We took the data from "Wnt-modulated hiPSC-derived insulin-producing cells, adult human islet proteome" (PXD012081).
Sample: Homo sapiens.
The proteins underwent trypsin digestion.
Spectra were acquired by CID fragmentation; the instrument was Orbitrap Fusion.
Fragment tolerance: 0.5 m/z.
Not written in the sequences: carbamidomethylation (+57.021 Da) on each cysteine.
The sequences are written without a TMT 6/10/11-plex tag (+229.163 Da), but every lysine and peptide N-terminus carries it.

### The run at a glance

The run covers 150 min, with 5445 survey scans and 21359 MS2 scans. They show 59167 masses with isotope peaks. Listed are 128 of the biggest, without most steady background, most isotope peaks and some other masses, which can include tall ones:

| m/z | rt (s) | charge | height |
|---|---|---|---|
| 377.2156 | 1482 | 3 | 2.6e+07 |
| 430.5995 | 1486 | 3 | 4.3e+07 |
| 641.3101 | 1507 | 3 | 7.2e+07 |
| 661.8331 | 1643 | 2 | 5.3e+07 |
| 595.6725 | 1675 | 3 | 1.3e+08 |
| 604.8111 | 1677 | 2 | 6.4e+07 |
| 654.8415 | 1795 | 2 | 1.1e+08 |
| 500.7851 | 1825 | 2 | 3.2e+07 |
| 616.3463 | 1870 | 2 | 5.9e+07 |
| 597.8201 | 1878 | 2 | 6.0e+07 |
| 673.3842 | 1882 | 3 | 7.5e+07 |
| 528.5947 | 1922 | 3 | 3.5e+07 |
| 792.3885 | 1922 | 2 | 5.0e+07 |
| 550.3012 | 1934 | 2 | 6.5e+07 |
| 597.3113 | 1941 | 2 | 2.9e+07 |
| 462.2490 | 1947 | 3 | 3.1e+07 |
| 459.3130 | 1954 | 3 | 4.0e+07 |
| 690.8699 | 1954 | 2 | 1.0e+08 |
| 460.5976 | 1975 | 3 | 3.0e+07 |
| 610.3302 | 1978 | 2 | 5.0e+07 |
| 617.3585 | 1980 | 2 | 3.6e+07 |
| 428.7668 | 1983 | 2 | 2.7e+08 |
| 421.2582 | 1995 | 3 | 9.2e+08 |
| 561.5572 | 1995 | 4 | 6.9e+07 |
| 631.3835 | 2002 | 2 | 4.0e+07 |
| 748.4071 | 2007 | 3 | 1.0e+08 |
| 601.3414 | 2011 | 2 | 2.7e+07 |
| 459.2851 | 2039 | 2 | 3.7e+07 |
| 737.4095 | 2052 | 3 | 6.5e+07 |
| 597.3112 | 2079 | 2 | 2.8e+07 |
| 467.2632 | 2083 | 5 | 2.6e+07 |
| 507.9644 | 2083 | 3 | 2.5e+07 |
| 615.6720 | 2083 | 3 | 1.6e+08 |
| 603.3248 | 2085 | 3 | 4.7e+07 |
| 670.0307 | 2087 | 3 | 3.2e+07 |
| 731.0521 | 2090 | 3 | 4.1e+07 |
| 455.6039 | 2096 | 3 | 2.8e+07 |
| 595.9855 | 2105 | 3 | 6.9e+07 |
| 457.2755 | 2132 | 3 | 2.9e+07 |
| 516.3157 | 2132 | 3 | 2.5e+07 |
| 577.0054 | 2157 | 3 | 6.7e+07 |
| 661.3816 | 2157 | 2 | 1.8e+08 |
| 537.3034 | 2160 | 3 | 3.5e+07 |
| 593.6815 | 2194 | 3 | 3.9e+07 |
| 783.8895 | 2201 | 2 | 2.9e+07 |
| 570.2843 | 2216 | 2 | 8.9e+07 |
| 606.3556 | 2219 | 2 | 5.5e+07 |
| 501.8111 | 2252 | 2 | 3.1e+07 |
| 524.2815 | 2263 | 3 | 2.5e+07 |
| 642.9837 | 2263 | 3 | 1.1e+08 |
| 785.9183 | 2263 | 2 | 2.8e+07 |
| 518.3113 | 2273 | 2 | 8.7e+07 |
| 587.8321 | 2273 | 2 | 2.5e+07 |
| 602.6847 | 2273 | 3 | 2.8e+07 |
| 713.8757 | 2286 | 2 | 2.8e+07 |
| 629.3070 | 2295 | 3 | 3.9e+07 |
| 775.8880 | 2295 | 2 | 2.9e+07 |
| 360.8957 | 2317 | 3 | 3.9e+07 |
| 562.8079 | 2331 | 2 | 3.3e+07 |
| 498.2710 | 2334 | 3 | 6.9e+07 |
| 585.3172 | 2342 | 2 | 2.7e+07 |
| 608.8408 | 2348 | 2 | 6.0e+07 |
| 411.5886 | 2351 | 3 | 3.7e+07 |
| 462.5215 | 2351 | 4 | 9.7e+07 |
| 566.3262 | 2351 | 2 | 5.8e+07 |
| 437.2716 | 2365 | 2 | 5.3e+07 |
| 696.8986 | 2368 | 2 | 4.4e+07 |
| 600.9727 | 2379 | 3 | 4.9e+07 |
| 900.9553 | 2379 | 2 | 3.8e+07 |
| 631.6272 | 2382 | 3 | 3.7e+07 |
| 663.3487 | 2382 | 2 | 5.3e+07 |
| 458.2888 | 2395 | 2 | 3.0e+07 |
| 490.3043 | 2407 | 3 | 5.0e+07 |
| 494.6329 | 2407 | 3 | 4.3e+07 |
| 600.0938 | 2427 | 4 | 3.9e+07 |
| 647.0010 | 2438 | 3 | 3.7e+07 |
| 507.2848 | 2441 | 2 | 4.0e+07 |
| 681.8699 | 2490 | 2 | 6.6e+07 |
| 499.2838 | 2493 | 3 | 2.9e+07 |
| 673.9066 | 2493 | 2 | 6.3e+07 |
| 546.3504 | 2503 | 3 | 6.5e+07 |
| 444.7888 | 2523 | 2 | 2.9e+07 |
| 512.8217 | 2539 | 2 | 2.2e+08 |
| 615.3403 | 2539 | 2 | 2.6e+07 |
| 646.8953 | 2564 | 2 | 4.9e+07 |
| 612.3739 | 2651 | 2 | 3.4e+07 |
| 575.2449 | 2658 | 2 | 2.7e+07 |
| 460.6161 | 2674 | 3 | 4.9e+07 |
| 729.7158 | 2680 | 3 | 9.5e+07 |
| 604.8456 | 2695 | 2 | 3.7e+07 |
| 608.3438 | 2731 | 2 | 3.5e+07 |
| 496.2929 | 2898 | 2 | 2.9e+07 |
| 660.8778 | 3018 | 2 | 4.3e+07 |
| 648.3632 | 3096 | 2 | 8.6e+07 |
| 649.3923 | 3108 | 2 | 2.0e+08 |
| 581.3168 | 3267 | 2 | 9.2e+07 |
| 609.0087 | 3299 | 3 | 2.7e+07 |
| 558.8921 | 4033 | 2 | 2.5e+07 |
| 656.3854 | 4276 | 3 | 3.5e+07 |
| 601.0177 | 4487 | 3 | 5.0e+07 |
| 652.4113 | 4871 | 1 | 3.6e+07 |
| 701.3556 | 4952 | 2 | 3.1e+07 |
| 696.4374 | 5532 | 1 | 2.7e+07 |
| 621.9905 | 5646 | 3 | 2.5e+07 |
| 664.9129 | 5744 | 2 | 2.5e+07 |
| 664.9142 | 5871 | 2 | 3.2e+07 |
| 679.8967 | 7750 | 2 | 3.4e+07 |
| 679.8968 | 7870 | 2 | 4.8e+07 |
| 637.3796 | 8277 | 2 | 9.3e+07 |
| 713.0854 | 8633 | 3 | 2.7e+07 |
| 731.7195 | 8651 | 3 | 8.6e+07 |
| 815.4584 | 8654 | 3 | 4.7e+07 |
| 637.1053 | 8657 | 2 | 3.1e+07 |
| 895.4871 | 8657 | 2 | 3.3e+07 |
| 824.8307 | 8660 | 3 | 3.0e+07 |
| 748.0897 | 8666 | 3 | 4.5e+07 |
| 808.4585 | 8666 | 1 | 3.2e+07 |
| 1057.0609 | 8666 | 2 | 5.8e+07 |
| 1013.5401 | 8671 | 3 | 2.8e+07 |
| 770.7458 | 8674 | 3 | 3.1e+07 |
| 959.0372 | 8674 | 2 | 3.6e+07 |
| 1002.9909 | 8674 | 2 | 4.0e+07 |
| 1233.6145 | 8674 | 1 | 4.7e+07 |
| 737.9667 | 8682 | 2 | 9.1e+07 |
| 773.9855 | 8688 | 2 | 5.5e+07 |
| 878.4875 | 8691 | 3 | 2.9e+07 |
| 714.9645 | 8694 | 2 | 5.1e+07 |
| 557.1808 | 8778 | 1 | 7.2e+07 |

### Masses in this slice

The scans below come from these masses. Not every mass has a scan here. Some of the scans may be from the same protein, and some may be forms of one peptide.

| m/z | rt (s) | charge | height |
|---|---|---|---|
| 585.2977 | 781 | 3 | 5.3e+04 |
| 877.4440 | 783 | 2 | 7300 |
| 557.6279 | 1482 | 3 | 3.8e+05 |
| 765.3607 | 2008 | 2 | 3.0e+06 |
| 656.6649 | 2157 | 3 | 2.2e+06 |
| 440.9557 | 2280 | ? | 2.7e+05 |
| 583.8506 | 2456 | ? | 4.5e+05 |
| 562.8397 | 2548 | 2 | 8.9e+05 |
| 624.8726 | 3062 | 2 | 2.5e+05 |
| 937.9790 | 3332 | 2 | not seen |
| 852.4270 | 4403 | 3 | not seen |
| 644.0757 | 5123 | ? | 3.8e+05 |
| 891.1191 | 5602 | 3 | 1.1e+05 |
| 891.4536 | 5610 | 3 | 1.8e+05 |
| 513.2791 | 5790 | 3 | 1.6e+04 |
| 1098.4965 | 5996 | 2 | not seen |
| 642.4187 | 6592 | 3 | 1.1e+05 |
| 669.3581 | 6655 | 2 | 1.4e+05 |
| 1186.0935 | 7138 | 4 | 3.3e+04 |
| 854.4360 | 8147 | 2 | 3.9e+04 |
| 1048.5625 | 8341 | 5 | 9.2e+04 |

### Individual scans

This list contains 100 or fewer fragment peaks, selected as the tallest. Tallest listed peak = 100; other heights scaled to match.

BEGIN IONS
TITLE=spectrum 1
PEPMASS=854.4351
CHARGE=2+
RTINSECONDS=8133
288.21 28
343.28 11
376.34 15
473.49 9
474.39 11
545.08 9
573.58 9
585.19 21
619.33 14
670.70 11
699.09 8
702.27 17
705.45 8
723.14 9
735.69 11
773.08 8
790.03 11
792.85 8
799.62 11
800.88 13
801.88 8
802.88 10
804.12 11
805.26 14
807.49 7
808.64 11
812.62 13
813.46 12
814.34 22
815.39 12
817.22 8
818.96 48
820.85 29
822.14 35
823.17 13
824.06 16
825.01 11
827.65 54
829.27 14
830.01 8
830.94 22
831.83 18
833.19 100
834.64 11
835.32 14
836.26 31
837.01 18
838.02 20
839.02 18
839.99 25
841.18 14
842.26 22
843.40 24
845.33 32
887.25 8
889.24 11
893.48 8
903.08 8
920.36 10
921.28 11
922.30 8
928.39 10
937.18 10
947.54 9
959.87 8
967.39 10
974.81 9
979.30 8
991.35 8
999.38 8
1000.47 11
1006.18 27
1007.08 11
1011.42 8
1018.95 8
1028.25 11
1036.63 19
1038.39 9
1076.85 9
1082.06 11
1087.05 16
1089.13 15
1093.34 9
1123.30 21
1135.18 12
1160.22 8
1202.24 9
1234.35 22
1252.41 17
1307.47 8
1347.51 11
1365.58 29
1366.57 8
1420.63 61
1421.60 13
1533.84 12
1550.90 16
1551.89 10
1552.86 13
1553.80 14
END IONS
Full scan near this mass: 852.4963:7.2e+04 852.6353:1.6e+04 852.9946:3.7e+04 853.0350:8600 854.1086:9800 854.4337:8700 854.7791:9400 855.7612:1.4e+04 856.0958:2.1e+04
Peptide call: MLGQMTDQ[Deamidated]VADLR
Assignment confidence: 70%
Other candidates: another sequence or form, 30%
Protein: Vinculin (VCL, P18206), if the peptide is right
Ion assignments: y2 288.21 | y6 702.27 | y7 817.22 | y12 1347.51 | b7 1006.18 | b11 1420.63 | b5-17 773.08 | y11 or b9 1234.35 | prec-18(2+) 845.33 | b7 iso1 1007.08 | b11 iso1 1421.60

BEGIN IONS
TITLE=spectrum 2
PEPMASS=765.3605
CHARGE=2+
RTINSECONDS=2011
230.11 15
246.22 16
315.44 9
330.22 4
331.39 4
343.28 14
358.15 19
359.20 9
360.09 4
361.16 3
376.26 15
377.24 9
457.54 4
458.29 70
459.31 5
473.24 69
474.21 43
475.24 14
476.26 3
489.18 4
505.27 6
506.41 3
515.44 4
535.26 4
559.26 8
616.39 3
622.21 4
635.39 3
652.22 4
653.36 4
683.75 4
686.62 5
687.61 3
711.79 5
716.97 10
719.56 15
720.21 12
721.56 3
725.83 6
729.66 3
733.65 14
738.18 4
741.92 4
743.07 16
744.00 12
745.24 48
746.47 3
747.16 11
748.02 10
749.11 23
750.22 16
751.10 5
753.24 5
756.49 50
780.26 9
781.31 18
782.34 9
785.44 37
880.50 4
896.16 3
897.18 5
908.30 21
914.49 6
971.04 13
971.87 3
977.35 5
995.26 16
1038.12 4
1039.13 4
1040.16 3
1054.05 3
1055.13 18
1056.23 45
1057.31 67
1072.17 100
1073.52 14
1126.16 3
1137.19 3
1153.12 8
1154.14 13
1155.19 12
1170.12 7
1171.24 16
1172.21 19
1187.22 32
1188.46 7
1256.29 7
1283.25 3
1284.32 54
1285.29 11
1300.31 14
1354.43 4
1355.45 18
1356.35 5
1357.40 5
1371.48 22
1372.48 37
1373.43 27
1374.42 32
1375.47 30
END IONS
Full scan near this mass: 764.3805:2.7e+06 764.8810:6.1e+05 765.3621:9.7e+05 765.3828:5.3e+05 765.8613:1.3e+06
Peptide call: LDTGEYSCEAR
Assignment confidence: 99%
Protein: Junctional adhesion molecule B (JAM2, P57087)
Ion assignments: y2 246.22 | y4 535.26 | y5 622.21 | y6 785.44 | y7(2+) 457.54 | y8 971.04 | y9 1072.17 | y10 1187.22 | b1 343.28 | b2 458.29 | b3 559.26 | b4 616.39 | b5 745.24 | b6 908.30 | b7 995.26 | b9 1284.32 | b10 1355.45 | y7-18 896.16 | y7-17 897.18 | b7-18 977.35 | prec-18(2+) 756.49 | b2 iso1 459.31 | y8 iso1 971.87 | b9 iso1 1285.29 | b10 iso1 1356.35

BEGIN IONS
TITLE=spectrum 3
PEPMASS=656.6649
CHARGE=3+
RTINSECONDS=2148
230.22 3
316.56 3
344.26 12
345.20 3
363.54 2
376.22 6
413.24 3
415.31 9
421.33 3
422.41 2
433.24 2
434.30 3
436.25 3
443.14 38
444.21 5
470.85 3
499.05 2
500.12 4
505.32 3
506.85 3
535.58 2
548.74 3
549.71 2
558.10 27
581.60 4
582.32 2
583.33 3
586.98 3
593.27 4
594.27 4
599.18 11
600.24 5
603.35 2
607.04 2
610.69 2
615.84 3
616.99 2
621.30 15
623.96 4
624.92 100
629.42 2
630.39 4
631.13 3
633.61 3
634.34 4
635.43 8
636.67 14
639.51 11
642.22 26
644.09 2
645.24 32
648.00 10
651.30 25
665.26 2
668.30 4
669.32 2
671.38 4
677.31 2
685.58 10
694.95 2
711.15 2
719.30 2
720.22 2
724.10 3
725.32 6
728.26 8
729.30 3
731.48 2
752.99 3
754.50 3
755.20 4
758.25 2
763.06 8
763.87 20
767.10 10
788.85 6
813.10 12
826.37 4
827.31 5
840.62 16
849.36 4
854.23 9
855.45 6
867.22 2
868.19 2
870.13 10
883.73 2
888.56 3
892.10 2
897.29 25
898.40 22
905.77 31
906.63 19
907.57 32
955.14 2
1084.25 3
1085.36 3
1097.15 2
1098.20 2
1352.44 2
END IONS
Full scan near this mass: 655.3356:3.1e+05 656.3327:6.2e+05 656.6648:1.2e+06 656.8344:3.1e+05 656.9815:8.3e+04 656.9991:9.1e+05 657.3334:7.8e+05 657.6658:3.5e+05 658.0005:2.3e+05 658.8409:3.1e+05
Peptide call: NVPQGETEREYFNR
Assignment confidence: 99%
Protein: E3 ubiquitin-protein ligase RBBP6 (RBBP6, Q7Z6E9)
Ion assignments: y3 436.25 | y4 599.18 | y5 728.26 | y8(2+) 558.10 | y12(2+) 763.06 | y13(2+) 813.10 | b1 344.26 | b2 443.14 | b4 668.30 | b5 725.32 | b6 854.23 | b9(2+) 621.30 | b10(2+) 685.58 | b11(2+) 767.10 | b12(2+) 840.62 | b13(2+) 897.29 | y9(3+) or a2 415.31 | y10-17(2+) or y10-18(2+) 642.22 | b4-17 or y10(2+) 651.30 | b2 iso1 444.21 | y4 iso1 600.24 | b4 iso1 669.32 | y5 iso1 729.30

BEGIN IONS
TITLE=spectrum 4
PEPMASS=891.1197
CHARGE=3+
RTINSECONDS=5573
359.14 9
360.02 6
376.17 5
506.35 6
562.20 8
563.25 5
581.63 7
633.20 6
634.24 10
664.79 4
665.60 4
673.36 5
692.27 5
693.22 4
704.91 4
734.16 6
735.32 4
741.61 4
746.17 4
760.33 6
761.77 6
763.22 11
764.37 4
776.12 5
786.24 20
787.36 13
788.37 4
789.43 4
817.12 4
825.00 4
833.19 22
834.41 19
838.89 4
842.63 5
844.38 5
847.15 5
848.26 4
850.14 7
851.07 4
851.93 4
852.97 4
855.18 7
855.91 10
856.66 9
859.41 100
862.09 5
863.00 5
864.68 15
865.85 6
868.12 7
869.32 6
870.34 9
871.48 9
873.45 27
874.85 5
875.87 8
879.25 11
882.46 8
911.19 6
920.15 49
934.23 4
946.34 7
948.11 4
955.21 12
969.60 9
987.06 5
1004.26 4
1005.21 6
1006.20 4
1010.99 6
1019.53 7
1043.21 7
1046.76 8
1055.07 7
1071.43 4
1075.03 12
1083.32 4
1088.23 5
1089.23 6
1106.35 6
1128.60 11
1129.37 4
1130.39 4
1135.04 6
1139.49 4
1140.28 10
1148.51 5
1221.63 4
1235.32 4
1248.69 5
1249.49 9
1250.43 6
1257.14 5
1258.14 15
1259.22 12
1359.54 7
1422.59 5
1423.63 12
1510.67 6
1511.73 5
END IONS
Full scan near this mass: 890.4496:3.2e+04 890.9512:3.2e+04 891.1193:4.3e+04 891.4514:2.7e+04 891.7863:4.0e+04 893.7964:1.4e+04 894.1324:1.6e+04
Peptide call: YLQEQNRPYSSQDVFGNLQR
Assignment confidence: 99%
Protein: Homologous-pairing protein 2 homolog (PSMC3IP, Q9P2W1)
Ion assignments: y6 734.16 | y7 833.19 | y13 1510.67 | y16(2+) 955.21 | y17(2+) 1019.53 | y18(2+) 1083.32 | y19(2+) 1140.28 | b3 634.24 | b4 763.22 | b13(2+) 920.15 | b14(2+) 969.60 | b16(2+) 1071.43 | b17(2+) 1128.60 | b19(2+) 1249.49 | b5-18 873.45 | b4 iso1 764.37 | y13 iso1 1511.73

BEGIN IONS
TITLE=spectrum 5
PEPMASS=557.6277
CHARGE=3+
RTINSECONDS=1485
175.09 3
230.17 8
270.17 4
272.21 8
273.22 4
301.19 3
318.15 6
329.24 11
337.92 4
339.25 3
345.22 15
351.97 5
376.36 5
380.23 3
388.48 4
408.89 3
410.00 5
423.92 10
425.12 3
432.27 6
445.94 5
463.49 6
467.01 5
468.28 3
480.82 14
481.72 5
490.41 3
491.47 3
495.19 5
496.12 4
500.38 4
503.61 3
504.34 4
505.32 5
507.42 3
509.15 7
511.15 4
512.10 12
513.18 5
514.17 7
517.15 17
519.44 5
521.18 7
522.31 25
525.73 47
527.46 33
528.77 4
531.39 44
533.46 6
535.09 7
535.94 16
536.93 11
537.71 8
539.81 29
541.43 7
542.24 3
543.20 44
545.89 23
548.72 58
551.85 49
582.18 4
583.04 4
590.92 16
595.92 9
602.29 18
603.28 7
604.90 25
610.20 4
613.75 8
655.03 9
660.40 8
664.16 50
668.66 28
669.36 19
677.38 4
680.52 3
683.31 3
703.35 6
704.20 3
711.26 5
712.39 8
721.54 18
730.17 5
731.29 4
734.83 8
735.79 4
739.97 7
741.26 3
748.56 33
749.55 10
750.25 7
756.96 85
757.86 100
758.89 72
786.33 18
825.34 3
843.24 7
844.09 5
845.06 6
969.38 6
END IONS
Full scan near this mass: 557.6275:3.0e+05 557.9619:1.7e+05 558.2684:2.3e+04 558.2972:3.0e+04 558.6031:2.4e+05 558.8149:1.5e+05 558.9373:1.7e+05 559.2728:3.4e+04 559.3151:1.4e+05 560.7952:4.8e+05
Peptide call: DKGSNTFQCR
Assignment confidence: 99%
Protein: Nesprin-2 (SYNE2, Q8WXH0)
Ion assignments: y1 175.09 | y4 610.20 | y5 711.26 | y6 825.34 | y8 969.38 | y9(2+) 664.16 | b1 345.22 | b4(2+) 423.92 | b5(2+) 480.82 | b6(2+) 531.39 | b7(2+) 604.90 | b8(2+) 669.36 | y9-18(2+) 655.03 | b6-18(2+) 522.31 | b7-18(2+) 595.92 | prec-18(3+) 551.85

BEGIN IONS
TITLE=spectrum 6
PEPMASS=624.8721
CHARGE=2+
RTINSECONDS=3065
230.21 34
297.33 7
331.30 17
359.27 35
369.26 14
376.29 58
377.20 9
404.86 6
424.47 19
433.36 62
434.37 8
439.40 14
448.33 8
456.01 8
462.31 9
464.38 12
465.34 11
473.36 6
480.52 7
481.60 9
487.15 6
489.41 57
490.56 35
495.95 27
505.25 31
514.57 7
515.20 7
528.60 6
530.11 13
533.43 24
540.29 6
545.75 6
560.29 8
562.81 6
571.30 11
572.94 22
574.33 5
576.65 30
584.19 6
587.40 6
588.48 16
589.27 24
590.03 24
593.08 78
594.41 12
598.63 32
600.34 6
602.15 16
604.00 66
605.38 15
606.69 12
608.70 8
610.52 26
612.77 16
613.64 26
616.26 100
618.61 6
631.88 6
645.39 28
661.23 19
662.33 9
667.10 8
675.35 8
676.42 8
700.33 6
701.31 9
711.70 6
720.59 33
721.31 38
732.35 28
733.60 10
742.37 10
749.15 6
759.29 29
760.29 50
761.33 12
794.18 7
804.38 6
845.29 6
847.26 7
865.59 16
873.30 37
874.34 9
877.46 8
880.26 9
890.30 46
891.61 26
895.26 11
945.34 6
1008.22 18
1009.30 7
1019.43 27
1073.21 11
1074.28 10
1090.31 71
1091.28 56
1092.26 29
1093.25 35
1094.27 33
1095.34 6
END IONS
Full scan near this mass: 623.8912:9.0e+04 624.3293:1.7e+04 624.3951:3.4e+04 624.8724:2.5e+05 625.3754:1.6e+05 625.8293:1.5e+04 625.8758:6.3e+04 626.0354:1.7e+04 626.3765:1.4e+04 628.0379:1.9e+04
Peptide call: EMNGVLK
Assignment confidence: 99%
Protein: Malonyl-CoA decarboxylase, mitochondrial (MLYCD, O95822)
Ion assignments: y1 376.29 | y2 489.41 | y3 588.48 | y4 645.39 | y5 759.29 | y6 890.30 | b1 359.27 | b3 604.00 | b4 661.23 | b5 760.29 | b6 873.30 | y3-17 571.30 | b3-17 587.40 | a2 462.31 | b5-18 or y5-17 742.37 | y1 iso1 377.20 | b4 iso1 662.33 | b5 iso1 761.33 | b6 iso1 874.34

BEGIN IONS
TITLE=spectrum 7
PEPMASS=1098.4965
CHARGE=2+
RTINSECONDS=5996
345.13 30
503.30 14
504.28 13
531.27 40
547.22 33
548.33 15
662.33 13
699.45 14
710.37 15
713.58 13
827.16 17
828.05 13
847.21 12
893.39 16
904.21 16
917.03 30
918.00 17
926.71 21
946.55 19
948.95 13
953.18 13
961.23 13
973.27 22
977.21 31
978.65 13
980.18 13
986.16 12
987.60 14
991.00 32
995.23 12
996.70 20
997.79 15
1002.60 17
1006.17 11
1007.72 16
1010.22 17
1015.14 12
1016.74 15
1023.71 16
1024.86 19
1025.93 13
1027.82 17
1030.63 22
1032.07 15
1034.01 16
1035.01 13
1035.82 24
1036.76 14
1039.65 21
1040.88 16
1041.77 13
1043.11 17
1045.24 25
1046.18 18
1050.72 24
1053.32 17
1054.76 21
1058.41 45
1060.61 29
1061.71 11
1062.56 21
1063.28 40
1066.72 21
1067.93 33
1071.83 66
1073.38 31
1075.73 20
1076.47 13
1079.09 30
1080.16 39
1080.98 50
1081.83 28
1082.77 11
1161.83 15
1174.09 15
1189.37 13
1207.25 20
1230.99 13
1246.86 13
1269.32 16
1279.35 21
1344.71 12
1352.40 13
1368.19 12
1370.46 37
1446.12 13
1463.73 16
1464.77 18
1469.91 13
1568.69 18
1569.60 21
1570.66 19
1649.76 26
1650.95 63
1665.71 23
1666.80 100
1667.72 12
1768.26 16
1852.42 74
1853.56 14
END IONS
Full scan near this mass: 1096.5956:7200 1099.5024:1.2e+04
Peptide call: DWPAQYCEALADEENR
Assignment confidence: 90%
Protein: Non-structural maintenance of chromosomes element 3 homolog (NSMCE3, Q96MG7)
Ion assignments: y4 547.22 | y5 662.33 | y13 1568.69 | y14 1665.71 | b1 345.13 | b2 531.27 | b4 699.45 | b10 1463.73 | b12 1649.76 | a2 503.30 | y4 iso1 548.33 | y13 iso1 1569.60

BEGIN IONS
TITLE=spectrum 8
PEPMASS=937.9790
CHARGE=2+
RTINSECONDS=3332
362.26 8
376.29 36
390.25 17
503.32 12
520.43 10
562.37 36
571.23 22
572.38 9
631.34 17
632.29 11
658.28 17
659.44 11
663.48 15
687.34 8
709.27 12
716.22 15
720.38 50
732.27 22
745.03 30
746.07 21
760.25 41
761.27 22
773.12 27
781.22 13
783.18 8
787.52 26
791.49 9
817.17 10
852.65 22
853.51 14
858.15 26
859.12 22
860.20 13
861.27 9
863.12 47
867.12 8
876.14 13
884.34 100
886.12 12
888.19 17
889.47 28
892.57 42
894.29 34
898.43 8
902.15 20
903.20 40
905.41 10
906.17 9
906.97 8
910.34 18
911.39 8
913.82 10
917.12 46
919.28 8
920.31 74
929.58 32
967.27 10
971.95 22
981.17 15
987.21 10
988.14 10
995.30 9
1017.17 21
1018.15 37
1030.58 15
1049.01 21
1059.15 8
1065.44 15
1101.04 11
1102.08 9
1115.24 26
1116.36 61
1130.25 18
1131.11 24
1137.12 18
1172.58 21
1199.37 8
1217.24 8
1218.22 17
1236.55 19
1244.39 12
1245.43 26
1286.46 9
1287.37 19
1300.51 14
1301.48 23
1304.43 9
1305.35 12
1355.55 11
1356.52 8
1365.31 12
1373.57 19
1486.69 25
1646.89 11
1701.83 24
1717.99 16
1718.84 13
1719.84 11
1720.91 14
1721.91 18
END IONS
Peptide call: CLQEGAEISSPAVER
Assignment confidence: 99%
Protein: Zinc phosphodiesterase ELAC protein 2 (ELAC2, Q9BQ52)
Ion assignments: y5 571.23 | y6 658.28 | y7 745.03 | y8 858.15 | y9 987.21 | y11 1115.24 | y12 1244.39 | b4 760.25 | b5 817.17 | b6 888.19 | b7 1017.17 | b8 1130.25 | b9 1217.24 | b10 1304.43 | b9-18 1199.37 | b10-18 1286.46 | b10-17 1287.37 | a1 362.26 | prec-17(2+) 929.58 | y5 iso1 572.38 | b4 iso1 761.27

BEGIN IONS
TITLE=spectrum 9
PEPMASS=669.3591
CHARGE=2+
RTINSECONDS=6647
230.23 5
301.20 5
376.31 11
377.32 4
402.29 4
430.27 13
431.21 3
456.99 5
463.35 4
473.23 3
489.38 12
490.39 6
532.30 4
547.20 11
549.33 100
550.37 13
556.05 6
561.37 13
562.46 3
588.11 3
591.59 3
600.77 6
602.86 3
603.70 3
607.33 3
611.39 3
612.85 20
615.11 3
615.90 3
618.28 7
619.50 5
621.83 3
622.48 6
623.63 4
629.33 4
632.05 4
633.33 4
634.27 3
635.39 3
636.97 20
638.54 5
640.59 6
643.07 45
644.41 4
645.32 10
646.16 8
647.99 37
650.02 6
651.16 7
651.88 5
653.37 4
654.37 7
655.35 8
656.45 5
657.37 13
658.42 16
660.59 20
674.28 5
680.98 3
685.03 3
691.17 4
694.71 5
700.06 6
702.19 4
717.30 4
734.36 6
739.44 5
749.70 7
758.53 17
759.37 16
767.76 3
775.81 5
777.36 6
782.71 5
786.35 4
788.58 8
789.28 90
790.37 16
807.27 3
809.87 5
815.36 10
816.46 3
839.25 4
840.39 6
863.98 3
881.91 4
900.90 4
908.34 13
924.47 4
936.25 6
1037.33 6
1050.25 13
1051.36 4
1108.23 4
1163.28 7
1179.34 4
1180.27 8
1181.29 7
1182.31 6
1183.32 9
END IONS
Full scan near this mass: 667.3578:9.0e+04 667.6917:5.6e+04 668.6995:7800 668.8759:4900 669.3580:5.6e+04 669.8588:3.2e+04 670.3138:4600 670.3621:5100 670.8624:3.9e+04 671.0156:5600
Peptide call: AEMIDFNIR
Assignment confidence: 99%
Protein: Junctional adhesion molecule B (JAM2, P57087)
Ion assignments: y4 549.33 | y6 777.36 | y7 908.34 | b1 301.20 | b2 430.27 | b3 561.37 | b4 674.28 | b5 789.28 | b7 1050.25 | prec-18(2+) 660.59 | b2 iso1 431.21 | y4 iso1 550.37 | b3 iso1 562.46 | b5 iso1 790.37 | b7 iso1 1051.36

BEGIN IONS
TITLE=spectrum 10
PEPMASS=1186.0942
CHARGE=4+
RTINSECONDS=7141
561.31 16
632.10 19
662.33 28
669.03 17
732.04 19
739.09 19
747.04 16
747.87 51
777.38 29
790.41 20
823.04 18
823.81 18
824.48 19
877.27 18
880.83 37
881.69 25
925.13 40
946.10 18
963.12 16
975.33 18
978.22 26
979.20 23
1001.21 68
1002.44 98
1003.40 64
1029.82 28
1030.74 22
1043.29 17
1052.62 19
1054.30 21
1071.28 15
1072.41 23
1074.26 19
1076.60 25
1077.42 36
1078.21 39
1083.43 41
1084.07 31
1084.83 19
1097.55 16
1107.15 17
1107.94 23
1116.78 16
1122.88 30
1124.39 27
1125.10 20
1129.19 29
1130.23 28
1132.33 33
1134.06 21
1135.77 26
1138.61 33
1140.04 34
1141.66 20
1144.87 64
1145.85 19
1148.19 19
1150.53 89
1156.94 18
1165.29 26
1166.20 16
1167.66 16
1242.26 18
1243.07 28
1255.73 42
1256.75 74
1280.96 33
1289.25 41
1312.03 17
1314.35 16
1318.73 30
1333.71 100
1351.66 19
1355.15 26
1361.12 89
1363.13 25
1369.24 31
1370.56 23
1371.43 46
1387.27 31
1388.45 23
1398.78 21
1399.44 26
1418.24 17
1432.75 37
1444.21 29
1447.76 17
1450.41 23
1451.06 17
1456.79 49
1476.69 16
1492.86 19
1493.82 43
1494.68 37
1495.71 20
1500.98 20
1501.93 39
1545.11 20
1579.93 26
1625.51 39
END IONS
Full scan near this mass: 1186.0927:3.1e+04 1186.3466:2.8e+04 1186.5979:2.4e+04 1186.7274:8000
Peptide call: SEDSKKPADDQDPIDALSGDLDSCPSTTETSQNTAK isolated at M+1
Assignment confidence: 90%
Protein: Calpastatin (CAST, P20810)
Ion assignments: y4 662.33 | y5 790.41 | y12 1493.82 | y18(2+) 1071.28 | y24(2+) 1369.24 | b3 561.31 | b12(2+) 1002.44 | b15(2+) 1165.29 | b20(3+) 925.13 | b22(2+) 1500.98 | b22(3+) 1001.21 | b24(3+) 1083.43 | b26(3+) 1144.87 | y12-17 1476.69 | y12 iso1 1494.68

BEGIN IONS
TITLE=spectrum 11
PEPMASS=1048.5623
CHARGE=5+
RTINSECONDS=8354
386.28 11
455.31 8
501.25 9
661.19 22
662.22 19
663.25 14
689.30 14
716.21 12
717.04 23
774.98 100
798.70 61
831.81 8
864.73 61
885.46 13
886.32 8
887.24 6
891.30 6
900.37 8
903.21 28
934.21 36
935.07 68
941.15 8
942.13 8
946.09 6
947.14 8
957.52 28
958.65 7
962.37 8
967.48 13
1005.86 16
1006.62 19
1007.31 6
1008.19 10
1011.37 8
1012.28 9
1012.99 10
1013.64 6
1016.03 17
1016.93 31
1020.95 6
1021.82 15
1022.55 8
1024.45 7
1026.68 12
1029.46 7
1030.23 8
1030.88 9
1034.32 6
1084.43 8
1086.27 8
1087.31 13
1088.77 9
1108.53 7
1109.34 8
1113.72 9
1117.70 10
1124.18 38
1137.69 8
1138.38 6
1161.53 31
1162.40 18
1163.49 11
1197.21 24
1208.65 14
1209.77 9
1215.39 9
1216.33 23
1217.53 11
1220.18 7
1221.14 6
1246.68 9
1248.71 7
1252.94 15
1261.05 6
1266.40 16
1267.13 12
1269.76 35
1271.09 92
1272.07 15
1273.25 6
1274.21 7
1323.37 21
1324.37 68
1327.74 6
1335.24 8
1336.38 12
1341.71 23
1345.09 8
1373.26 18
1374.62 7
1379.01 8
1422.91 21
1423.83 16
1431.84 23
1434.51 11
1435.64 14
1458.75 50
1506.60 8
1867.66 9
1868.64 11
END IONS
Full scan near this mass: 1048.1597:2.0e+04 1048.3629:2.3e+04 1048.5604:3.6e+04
Peptide call: ETQTPVMAQPKEDEEEDDDVVAPKPPIEPEEEKTLK isolated at M+2
Assignment confidence: 99%
Protein: Cytoplasmic dynein 1 intermediate chain 2 (DYNC1I2, Q13409)
Ion assignments: y8 1431.84 | y14(2+) 1161.53 | y15(2+) 1197.21 | y18(3+) 903.21 | y27(3+) 1341.71 | b4 689.30 | b6 885.46 | b13(2+) 957.52 | b17(2+) 1208.65 | b18(2+) 1266.40 | b20(2+) 1373.26 | b21(2+) 1422.91 | b23(2+) 1506.60 | b24(3+) 1124.18 | b28(3+) 1269.76 | b6 iso1 886.32

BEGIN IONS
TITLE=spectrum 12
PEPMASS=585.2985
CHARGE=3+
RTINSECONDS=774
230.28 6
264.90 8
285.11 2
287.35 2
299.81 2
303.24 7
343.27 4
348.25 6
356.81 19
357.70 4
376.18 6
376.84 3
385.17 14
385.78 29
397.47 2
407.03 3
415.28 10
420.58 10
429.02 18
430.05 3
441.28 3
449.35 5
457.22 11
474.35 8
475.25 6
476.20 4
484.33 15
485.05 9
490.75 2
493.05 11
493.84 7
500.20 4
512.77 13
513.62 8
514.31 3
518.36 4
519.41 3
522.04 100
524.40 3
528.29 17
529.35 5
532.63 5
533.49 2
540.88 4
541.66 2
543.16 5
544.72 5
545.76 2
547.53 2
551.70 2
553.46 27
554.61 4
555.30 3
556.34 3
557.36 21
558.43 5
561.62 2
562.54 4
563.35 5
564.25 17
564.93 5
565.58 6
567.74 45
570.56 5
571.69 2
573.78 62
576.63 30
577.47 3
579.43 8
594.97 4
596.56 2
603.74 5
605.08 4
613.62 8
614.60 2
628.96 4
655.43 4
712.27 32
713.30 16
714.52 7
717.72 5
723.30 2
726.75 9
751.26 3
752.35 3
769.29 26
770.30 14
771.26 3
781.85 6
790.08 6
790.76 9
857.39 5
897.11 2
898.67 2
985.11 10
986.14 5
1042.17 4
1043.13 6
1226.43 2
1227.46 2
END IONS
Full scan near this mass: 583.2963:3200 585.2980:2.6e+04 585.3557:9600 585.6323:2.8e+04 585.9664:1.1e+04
Peptide call: GPGGSQGSQGPSPQGAR
Assignment confidence: 99%
Protein: Non-structural maintenance of chromosomes element 3 homolog (NSMCE3, Q96MG7)
Ion assignments: y5 528.29 | y7 712.27 | y7(2+) 356.81 | y8 769.29 | y8(2+) 385.17 | b3 441.28 | b8 857.39 | b8(2+) 429.02 | b10(2+) 522.04 | b12 1226.43 | b14(2+) 726.75 | b16(2+) 790.76 | y3-18 285.11 | b8-18(2+) or b8-17(2+) 420.58 | b9-18(2+) or y10-17(2+) 484.33 | b9(2+) or y10(2+) 493.05 | b10-18(2+) or y11-17(2+) 512.77 | prec-18(3+) 579.43 | y5 iso1 529.35 | b12 iso1 1227.46

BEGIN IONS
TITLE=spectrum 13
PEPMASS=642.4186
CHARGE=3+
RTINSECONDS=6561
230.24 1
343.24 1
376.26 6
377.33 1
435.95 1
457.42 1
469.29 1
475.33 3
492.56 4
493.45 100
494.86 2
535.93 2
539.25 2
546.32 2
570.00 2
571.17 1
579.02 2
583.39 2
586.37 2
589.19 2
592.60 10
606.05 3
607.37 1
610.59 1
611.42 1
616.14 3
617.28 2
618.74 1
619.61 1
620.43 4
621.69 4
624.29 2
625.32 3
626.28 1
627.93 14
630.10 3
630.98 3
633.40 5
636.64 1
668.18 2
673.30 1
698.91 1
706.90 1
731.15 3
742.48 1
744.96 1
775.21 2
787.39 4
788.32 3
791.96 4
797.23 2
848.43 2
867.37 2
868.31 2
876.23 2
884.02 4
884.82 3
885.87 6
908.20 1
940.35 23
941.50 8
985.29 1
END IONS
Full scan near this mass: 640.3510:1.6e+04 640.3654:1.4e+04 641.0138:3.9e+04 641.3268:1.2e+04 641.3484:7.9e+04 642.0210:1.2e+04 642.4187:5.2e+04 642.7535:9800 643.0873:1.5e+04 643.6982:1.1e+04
Peptide call: IGLKDPTVPAVK
Assignment confidence: 99%
Protein: Nesprin-2 (SYNE2, Q8WXH0)
Ion assignments: y1 376.26 | y2 475.33 | y7 940.35 | y11(2+) 791.96 | b5(2+) 493.45 | b7(2+) 592.60 | y4-18 625.32 | y1 iso1 377.33 | y4-18 iso1 626.28 | y7 iso1 941.50

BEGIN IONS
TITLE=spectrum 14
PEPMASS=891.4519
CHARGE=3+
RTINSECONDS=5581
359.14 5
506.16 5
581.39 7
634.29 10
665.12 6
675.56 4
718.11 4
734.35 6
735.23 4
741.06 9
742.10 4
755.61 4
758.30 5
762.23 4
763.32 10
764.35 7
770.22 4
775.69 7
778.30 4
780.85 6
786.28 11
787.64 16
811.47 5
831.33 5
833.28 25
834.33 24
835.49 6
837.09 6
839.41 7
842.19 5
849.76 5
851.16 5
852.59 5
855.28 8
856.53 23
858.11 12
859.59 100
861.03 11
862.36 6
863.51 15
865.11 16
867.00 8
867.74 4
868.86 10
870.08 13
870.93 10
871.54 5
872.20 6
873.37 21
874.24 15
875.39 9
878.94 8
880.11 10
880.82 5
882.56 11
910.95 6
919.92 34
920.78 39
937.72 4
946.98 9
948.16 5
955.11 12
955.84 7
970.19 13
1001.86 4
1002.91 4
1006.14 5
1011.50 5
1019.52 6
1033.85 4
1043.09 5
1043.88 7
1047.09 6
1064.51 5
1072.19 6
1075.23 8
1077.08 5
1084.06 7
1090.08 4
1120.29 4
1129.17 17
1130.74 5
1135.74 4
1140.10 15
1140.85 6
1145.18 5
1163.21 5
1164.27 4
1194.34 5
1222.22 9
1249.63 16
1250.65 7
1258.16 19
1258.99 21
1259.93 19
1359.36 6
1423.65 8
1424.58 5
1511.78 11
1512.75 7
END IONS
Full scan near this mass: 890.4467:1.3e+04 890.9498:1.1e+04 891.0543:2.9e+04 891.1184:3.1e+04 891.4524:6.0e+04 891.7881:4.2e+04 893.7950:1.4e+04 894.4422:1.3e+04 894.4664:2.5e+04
Peptide call: YLQEQNRPYSSQDVFGNLQR isolated at M+1
Assignment confidence: 60%
Other candidates: YLQEQNRPYSSQDVFGN[Deamidated]LQR, 10%; YLQEQN[Deamidated]RPYSSQDVFGNLQR, 10%; another sequence or form, 20%
Protein: Homologous-pairing protein 2 homolog (PSMC3IP, Q9P2W1), if the peptide is right
Ion assignments, taking the likeliest candidate: y6 734.35 | y7 833.28 | y16(2+) 955.11 | y17(2+) 1019.52 | y19(2+) 1140.10 | b3 634.29 | b4 763.32 | b13(2+) 919.92 | b15(2+) 1043.09 | b5-18 873.37 | a5 863.51 | b4 iso1 764.35 | b5-18 iso1 874.24

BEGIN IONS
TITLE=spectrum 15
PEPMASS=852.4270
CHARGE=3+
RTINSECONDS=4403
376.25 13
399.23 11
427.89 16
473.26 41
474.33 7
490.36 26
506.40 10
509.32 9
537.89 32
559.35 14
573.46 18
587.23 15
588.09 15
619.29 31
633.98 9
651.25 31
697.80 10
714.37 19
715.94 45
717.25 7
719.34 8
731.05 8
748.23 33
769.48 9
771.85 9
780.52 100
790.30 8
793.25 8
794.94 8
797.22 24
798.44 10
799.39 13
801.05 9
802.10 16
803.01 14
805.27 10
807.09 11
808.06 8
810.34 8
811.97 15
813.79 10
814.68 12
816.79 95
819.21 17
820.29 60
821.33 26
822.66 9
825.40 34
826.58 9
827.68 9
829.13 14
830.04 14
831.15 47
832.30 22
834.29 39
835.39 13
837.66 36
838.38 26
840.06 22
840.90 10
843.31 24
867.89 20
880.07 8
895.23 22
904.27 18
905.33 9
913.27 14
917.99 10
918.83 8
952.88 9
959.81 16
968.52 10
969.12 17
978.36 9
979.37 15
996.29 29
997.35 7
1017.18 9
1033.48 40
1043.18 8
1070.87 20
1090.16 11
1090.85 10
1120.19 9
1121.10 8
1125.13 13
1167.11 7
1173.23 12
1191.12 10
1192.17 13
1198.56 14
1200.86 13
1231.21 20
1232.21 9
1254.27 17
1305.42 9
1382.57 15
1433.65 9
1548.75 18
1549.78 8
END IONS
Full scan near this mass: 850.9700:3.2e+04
Peptide call: LSETHGYGVQEEFTEENK
Assignment confidence: 99%
Protein: Nesprin-2 (SYNE2, Q8WXH0)
Ion assignments: y1 376.25 | y2 490.36 | y3 619.29 | y4 748.23 | y6 996.29 | y8 1254.27 | y9 1382.57 | y13(2+) 880.07 | b3 559.35 | b5 797.22 | b5(2+) 399.23 | b6(2+) 427.89 | b7 1017.18 | b7(2+) 509.32 | b8(2+) 537.89 | b9(2+) 587.23 | b10(2+) 651.25 | b11(2+) 715.94 | b12(2+) 780.52 | b14(2+) 904.27 | b15(2+) 969.12 | b16(2+) 1033.48 | y6-18 978.36 | y6-17 979.37 | y6 iso1 997.35

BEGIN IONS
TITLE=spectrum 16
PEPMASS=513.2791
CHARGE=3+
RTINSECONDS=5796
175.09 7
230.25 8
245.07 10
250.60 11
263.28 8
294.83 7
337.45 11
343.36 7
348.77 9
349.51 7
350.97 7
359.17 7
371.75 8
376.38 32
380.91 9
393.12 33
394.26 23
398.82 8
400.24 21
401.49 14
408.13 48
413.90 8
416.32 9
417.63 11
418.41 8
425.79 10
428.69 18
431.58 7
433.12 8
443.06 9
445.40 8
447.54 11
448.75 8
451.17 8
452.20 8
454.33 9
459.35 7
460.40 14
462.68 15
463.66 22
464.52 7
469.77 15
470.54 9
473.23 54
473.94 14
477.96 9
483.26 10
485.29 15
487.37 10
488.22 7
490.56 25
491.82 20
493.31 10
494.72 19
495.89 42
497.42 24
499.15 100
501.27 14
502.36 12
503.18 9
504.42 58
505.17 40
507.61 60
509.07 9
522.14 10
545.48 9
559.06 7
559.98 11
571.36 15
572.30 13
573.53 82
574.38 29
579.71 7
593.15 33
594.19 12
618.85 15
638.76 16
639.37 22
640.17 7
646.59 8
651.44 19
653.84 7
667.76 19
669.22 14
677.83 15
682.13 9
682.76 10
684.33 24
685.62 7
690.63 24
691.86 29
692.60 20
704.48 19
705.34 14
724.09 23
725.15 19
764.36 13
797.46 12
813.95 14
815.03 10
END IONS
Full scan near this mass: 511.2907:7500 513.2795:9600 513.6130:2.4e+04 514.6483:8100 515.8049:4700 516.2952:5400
Peptide call: RMALLMAEMSR
Assignment confidence: 99%
Protein: Vinculin (VCL, P18206)
Ion assignments: y1 175.09 | y3 393.12 | y4 522.14 | y5 593.15 | y6 724.09 | b3(2+) 294.83 | b5(2+) 408.13 | b6(2+) 473.23 | b8(2+) 573.53 | b9(2+) 638.76 | b2-18 499.15 | prec-18(3+) 507.61 | y5 iso1 594.19

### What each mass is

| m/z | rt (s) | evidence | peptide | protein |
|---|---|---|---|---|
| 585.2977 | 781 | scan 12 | GPGGSQGSQGPSPQGAR | NSMCE3 |
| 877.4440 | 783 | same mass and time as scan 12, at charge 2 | GPGGSQGSQGPSPQGAR | NSMCE3 |
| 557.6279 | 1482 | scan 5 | DKGSNTFQCR | SYNE2 |
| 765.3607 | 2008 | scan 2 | LDTGEYSCEAR | JAM2 |
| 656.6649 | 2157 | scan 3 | NVPQGETEREYFNR | RBBP6 |
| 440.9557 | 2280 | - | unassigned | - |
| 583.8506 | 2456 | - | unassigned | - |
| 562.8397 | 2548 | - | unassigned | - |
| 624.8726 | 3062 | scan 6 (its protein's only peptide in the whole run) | EMNGVLK | MLYCD (rests on one peptide) |
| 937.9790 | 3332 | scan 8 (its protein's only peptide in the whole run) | CLQEGAEISSPAVER | ELAC2 (rests on one peptide) |
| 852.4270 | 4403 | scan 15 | LSETHGYGVQEEFTEENK | SYNE2 |
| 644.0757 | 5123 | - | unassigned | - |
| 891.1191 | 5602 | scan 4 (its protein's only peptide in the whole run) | YLQEQNRPYSSQDVFGNLQR | PSMC3IP (rests on one peptide) |
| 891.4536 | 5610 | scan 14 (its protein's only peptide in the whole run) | YLQEQNRPYSSQDVFGNLQR isolated at M+1 (uncertain) | PSMC3IP, if the peptide is right (rests on one peptide) |
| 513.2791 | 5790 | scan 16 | RMALLMAEMSR | VCL |
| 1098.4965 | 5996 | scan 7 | DWPAQYCEALADEENR | NSMCE3 |
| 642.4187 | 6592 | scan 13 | IGLKDPTVPAVK | SYNE2 |
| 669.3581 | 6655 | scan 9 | AEMIDFNIR | JAM2 |
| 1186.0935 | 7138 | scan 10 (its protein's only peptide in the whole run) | SEDSKKPADDQDPIDALSGDLDSCPSTTETSQNTAK isolated at M+1 | CAST (rests on one peptide) |
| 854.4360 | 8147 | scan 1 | MLGQMTDQ[Deamidated]VADLR (uncertain) | VCL, if the peptide is right |
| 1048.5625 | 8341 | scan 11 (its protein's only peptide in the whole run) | ETQTPVMAQPKEDEEEDDDVVAPKPPIEPEEEKTLK isolated at M+2 | DYNC1I2 (rests on one peptide) |

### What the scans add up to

- Scans 2 and 9: 2 peptides of Junctional adhesion molecule B (JAM2, P57087). These scans cover residues 87-95 and 207-217 of its 298 residues.
- Scans 5, 13 and 15: 3 peptides of Nesprin-2 (SYNE2, Q8WXH0). These scans cover residues 82-91, 1410-1427 and 1453-1464 of its 6885 residues.
- Scans 7 and 12: 2 peptides of Non-structural maintenance of chromosomes element 3 homolog (NSMCE3, Q96MG7). These scans cover residues 53-69 and 277-292 of its 304 residues.